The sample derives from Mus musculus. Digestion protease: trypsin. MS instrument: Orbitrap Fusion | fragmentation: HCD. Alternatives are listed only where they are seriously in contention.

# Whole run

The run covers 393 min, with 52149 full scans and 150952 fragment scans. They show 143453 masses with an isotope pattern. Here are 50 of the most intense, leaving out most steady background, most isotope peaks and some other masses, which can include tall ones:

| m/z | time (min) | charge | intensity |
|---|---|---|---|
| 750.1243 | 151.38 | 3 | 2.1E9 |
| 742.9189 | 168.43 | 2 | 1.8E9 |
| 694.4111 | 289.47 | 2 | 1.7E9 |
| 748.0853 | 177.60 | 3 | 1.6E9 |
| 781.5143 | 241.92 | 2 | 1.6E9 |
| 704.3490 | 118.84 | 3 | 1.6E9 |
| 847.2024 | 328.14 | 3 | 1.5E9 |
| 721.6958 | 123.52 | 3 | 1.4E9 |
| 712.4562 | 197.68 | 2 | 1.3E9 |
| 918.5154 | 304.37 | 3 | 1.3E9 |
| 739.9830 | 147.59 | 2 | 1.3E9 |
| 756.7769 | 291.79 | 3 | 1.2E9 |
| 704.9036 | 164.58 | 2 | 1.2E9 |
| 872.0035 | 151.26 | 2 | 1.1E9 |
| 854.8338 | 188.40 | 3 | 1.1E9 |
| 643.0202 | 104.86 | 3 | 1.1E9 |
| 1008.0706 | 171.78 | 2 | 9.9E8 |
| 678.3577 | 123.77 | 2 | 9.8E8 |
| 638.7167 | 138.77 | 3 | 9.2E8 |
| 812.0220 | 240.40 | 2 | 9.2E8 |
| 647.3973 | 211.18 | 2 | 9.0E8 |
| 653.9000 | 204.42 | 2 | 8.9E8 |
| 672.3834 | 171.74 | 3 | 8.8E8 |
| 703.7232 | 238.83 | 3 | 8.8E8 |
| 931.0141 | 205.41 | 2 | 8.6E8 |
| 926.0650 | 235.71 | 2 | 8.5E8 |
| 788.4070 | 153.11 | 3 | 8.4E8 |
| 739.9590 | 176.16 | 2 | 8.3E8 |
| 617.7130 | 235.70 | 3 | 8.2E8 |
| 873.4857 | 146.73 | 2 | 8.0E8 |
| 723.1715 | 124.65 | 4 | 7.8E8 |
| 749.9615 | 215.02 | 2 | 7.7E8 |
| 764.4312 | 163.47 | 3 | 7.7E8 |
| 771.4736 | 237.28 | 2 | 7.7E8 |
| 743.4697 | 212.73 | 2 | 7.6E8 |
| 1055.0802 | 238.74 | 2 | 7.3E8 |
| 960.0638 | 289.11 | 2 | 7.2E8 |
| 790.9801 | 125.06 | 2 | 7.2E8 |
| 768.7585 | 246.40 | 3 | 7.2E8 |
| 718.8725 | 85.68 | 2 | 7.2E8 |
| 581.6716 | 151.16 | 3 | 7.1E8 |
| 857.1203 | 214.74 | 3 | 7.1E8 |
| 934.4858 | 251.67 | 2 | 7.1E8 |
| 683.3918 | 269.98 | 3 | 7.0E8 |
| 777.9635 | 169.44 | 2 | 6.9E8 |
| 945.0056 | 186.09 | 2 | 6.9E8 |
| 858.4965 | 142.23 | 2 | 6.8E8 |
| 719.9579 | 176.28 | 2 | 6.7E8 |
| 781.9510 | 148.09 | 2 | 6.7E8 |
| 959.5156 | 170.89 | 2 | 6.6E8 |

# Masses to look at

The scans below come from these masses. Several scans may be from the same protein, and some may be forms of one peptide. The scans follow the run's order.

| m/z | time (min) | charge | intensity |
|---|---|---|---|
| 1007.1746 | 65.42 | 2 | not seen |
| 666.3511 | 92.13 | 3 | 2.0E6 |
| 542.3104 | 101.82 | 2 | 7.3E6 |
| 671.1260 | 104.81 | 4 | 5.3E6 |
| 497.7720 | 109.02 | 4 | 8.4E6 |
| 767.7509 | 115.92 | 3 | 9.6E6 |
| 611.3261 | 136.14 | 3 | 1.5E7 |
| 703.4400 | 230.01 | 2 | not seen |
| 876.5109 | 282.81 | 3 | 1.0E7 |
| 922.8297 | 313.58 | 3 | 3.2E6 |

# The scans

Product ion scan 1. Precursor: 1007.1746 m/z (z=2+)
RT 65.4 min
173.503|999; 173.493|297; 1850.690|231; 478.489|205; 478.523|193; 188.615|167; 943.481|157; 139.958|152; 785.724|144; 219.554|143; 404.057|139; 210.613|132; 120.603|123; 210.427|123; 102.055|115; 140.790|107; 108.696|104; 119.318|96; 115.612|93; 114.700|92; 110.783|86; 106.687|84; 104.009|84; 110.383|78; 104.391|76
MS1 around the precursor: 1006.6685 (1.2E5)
Shortlist: unknown

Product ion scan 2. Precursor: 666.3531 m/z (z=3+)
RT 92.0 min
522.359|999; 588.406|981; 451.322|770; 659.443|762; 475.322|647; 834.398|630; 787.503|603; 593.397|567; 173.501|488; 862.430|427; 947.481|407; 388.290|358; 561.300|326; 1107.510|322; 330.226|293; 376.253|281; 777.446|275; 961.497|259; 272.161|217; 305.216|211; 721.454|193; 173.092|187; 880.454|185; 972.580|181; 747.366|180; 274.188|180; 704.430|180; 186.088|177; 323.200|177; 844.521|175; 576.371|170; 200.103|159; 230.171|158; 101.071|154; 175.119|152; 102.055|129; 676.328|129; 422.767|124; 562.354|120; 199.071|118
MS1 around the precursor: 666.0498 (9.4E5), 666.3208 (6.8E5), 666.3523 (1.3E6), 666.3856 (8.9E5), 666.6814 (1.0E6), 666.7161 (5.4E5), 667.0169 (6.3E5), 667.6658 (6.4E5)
Shortlist:
- K[TMTpro]ETNLC[Carbamidomethyl]LSADVSEAR [likely]
- [TMTpro]-KETNLC[Carbamidomethyl]LSADVSEAR [unlikely]
The fragments leave the site open.
From: Uridine 5'-monophosphate synthase (Umps, P13439)
Peak annotations (first sequence):
y8 834.40
y9 947.48
y5 561.30
y10 1107.51
b4 777.45
internal LSA 272.16
cleaved tag 305.22
y7 747.37
b3-H2O++ 323.20
y1 175.12
imm(E) 102.06
y6 676.33
b2 562.35

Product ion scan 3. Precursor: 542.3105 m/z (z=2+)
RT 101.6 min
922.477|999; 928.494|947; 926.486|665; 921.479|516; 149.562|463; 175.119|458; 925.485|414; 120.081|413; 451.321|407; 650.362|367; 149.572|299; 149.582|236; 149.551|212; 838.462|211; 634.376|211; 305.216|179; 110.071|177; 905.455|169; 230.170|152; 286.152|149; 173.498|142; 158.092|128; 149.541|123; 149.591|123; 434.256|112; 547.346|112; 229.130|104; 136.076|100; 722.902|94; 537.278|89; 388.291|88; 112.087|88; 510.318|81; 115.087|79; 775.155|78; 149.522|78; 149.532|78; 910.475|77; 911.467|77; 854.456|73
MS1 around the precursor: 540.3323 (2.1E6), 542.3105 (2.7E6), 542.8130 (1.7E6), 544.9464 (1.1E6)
Shortlist:
- [TMTpro]-ELSFGAR [confident]
From: Uridine 5'-monophosphate synthase (Umps, P13439)
Peak annotations:
y1 175.12
imm(F) 120.08
y6 650.36
b5 838.46
b3 634.38
cleaved tag 305.22
y3-NH3 286.15
y1-NH3 158.09
b1 434.26
b2 547.35
y2-NH3 229.13
y5 537.28
imm(R-NH3) 112.09

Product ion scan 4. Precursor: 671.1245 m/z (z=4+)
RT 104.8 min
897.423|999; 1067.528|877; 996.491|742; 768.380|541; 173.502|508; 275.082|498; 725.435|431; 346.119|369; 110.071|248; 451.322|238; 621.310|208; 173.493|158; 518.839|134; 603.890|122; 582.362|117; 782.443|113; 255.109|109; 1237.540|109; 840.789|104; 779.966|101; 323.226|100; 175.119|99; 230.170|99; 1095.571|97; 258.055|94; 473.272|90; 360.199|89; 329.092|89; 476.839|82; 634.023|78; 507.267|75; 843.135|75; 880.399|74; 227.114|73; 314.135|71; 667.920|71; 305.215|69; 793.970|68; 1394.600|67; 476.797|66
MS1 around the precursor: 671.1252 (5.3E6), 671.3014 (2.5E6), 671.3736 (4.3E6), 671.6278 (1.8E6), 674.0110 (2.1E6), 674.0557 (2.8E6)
Shortlist:
- [TMTpro]-VK[TMTpro]AEVAAGDHPTDAEMK[TMTpro] [confident]
From: Peptidyl-prolyl cis-trans isomerase FKBP4 (Fkbp4, P30416)
Peak annotations:
b9++ 725.44
imm(H) 110.07
y1 451.32
b4++ 518.84
b6++ 603.89
y2 582.36
y4 782.44
y7 1095.57
b13+++ 634.02
internal PTD 314.14
b8++ 667.92
cleaved tag 305.22
b10++ 793.97

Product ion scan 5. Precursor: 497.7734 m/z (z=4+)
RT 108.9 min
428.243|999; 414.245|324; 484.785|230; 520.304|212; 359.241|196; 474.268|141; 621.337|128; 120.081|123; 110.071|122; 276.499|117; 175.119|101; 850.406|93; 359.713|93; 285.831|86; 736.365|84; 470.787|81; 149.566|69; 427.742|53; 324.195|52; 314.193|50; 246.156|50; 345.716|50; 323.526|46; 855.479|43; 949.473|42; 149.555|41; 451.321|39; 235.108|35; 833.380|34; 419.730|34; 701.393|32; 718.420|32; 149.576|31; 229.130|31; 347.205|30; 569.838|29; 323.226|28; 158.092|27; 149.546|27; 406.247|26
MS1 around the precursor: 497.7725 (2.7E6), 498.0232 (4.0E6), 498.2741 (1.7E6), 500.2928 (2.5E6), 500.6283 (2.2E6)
Shortlist:
- [TMTpro]-RGEAHLAVNDFDLAR [confident]
From: Peptidyl-prolyl cis-trans isomerase FKBP4 (Fkbp4, P30416)
Peak annotations:
b5++ 428.24
b6++ 484.79
b7++ 520.30
y3 359.24
y4 474.27
y5 621.34
imm(F) 120.08
imm(H) 110.07
y1 175.12
y7 850.41
b4++ 359.71
b5+++ 285.83
y6 736.37
b3++ 324.20
y2 246.16
b6+++ 323.53
b5 855.48
y8 949.47
y7-NH3 833.38
b5-NH3++ 419.73
b4-NH3 701.39
b4 718.42
y2-NH3 229.13
b7+++ 347.21
b8++ 569.84
y1-NH3 158.09

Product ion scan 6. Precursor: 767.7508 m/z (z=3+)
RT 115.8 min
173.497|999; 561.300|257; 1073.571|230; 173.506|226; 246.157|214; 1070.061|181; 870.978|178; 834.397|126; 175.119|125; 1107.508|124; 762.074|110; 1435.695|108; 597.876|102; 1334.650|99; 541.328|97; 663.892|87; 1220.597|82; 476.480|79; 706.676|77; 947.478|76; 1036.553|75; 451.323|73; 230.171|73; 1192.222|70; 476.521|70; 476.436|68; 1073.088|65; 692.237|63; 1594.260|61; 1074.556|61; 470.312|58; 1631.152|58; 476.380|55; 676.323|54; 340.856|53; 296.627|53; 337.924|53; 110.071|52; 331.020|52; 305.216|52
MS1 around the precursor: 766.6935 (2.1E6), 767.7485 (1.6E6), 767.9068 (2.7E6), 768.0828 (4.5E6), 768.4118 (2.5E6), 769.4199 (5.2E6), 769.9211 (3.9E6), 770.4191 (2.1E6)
Shortlist:
- [TMTpro]-K[TMTpro]ETNLC[Carbamidomethyl]LSADVSEAR [confident]
From: Uridine 5'-monophosphate synthase (Umps, P13439)
Peak annotations:
y5 561.30
y2 246.16
b10++ 870.98
y8 834.40
y1 175.12
y10 1107.51
precursor-NH3+++ 762.07
y13 1435.70
b5++ 597.88
y12 1334.65
b4++ 541.33
y11 1220.60
y9 947.48
y6 676.32
cleaved tag 305.22

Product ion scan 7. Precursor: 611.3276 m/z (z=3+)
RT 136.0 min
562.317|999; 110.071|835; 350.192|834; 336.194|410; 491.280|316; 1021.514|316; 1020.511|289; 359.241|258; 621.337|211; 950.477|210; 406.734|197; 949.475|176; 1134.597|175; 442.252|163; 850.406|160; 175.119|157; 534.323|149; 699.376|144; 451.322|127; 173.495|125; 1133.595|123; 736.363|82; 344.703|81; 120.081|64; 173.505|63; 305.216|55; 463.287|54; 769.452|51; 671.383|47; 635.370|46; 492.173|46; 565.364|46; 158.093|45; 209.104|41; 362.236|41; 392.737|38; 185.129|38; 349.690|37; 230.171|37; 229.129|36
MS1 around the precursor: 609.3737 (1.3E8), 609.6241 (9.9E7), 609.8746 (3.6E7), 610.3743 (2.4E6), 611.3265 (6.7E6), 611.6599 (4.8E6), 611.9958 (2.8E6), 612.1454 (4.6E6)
Relative to scan 5, this peptide measures about 156.10 Da lighter. Recurring here: scan 5's y1, y3, y5, y6, y7 and y8. Shifted by that mass, divided by the ion's charge: that scan's b4 to 562.32 (b3 here), b5 to 699.38 (b4 here), b5++ to 350.19 (b4++ here), b6++ to 406.73 (b5++ here), b7++ to 442.25 (b6++ here).
Shortlist:
- [TMTpro]-GEAHLAVNDFDLAR [confident]
From: Peptidyl-prolyl cis-trans isomerase FKBP4 (Fkbp4, P30416)
Peak annotations:
b3 562.32
imm(H) 110.07
b4++ 350.19
b2 491.28
y9 isotope 1021.51
y9 1020.51
y3 359.24
y5 621.34
y8 isotope 950.48
b5++ 406.73
y8 949.48
b6++ 442.25
y7 850.41
y1 175.12
a3 534.32
b4 699.38
y10 1133.60
y6 736.36
imm(F) 120.08
cleaved tag 305.22
a2 463.29
a4 671.38
internal NDFD 492.17
y1-NH3 158.09
internal AH 209.10
b1 362.24
internal LA 185.13
y2-NH3 229.13

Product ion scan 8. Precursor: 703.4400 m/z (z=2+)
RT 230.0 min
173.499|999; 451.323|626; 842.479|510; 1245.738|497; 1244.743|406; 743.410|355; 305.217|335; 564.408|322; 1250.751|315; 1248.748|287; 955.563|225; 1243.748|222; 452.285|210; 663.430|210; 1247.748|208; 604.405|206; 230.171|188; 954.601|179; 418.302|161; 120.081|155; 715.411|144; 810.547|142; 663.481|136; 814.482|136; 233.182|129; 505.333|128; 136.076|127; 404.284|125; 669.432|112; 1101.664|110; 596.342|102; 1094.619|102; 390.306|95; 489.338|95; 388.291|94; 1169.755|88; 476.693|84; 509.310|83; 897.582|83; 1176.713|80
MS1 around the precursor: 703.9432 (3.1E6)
Shortlist:
- [TMTpro]-FGSFVLK[TMTpro] [confident]
From: Uridine 5'-monophosphate synthase (Umps, P13439)
Peak annotations:
y1 451.32
b5 842.48
b4 743.41
cleaved tag 305.22
y2 564.41
b6 955.56
b1 452.29
y6 954.60
imm(F) 120.08
a4 715.41
y4 810.55
y3 663.48
a5 814.48
b3 596.34
b2 509.31
y5 897.58

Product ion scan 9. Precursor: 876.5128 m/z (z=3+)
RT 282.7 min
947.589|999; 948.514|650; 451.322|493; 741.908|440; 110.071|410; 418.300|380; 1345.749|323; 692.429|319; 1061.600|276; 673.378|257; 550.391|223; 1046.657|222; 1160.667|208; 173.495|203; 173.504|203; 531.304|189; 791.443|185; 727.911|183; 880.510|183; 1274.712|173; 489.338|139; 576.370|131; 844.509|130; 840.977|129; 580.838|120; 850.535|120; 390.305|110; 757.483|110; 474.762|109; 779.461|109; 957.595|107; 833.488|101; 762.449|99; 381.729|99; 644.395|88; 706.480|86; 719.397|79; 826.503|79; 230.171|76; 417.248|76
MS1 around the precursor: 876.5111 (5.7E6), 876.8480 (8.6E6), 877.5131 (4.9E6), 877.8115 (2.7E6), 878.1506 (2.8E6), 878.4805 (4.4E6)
Shortlist:
- [TMTpro]-IASWADIVNAHVVPGSGVVK[TMTpro] [confident]
From: Uridine 5'-monophosphate synthase (Umps, P13439)
Peak annotations:
y7 947.59
b6 948.51
y1 451.32
b11++ 741.91
imm(H) 110.07
b1 418.30
b10 1345.75
b7 1061.60
y2 550.39
y8 1046.66
b8 1160.67
b12++ 791.44
b9 1274.71
b2 489.34
b3 576.37
b13++ 840.98
y6 850.54
a1 390.31
b5 833.49
b4 762.45
y4 706.48

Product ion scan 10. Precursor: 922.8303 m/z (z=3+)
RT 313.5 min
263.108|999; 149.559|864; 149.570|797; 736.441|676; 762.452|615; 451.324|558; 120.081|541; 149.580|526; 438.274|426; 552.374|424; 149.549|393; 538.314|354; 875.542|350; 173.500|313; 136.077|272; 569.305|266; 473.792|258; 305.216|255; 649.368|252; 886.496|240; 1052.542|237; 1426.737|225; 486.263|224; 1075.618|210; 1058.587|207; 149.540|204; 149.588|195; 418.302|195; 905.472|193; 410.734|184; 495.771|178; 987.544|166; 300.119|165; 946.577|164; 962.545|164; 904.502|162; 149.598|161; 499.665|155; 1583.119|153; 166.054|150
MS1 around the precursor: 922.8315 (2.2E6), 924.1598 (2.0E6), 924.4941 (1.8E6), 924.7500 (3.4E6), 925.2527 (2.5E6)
Shortlist:
- [TMTpro]-AC[Carbamidomethyl]LLIAEMSSAGSLATGNYTK[TMTpro] [confident]
From: Uridine 5'-monophosphate synthase (Umps, P13439)
Peak annotations:
b4 762.45
y1 451.32
y2 552.37
b5 875.54
imm(Y) 136.08
cleaved tag 305.22
b3 649.37
y5 886.50
b7 1075.62
y7 1058.59
y6 987.54
b6 946.58

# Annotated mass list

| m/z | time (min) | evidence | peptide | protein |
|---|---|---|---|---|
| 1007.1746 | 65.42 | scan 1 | unknown | - |
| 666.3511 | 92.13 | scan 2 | K[TMTpro]ETNLC[Carbamidomethyl]LSADVSEAR (site uncertain) | Umps |
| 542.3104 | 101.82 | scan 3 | [TMTpro]-ELSFGAR | Umps |
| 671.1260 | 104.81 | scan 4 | [TMTpro]-VK[TMTpro]AEVAAGDHPTDAEMK[TMTpro] | Fkbp4 |
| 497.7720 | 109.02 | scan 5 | [TMTpro]-RGEAHLAVNDFDLAR | Fkbp4 |
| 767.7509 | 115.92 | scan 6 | [TMTpro]-K[TMTpro]ETNLC[Carbamidomethyl]LSADVSEAR | Umps |
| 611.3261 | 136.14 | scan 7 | [TMTpro]-GEAHLAVNDFDLAR | Fkbp4 |
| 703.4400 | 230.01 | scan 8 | [TMTpro]-FGSFVLK[TMTpro] | Umps |
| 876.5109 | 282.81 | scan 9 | [TMTpro]-IASWADIVNAHVVPGSGVVK[TMTpro] | Umps |
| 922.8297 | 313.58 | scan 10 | [TMTpro]-AC[Carbamidomethyl]LLIAEMSSAGSLATGNYTK[TMTpro] | Umps |

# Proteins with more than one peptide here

- Scans 2, 3, 6, 8, 9 and 10: 5 peptides of Uridine 5'-monophosphate synthase (Umps, P13439). These scans cover residues 23-29, 224-230, 250-264, 333-352 and 364-384 of its 481 residues.
- Scans 4, 5 and 7: 3 peptides of Peptidyl-prolyl cis-trans isomerase FKBP4 (Fkbp4, P30416). These scans cover residues 359-373 and 425-441 of its 458 residues.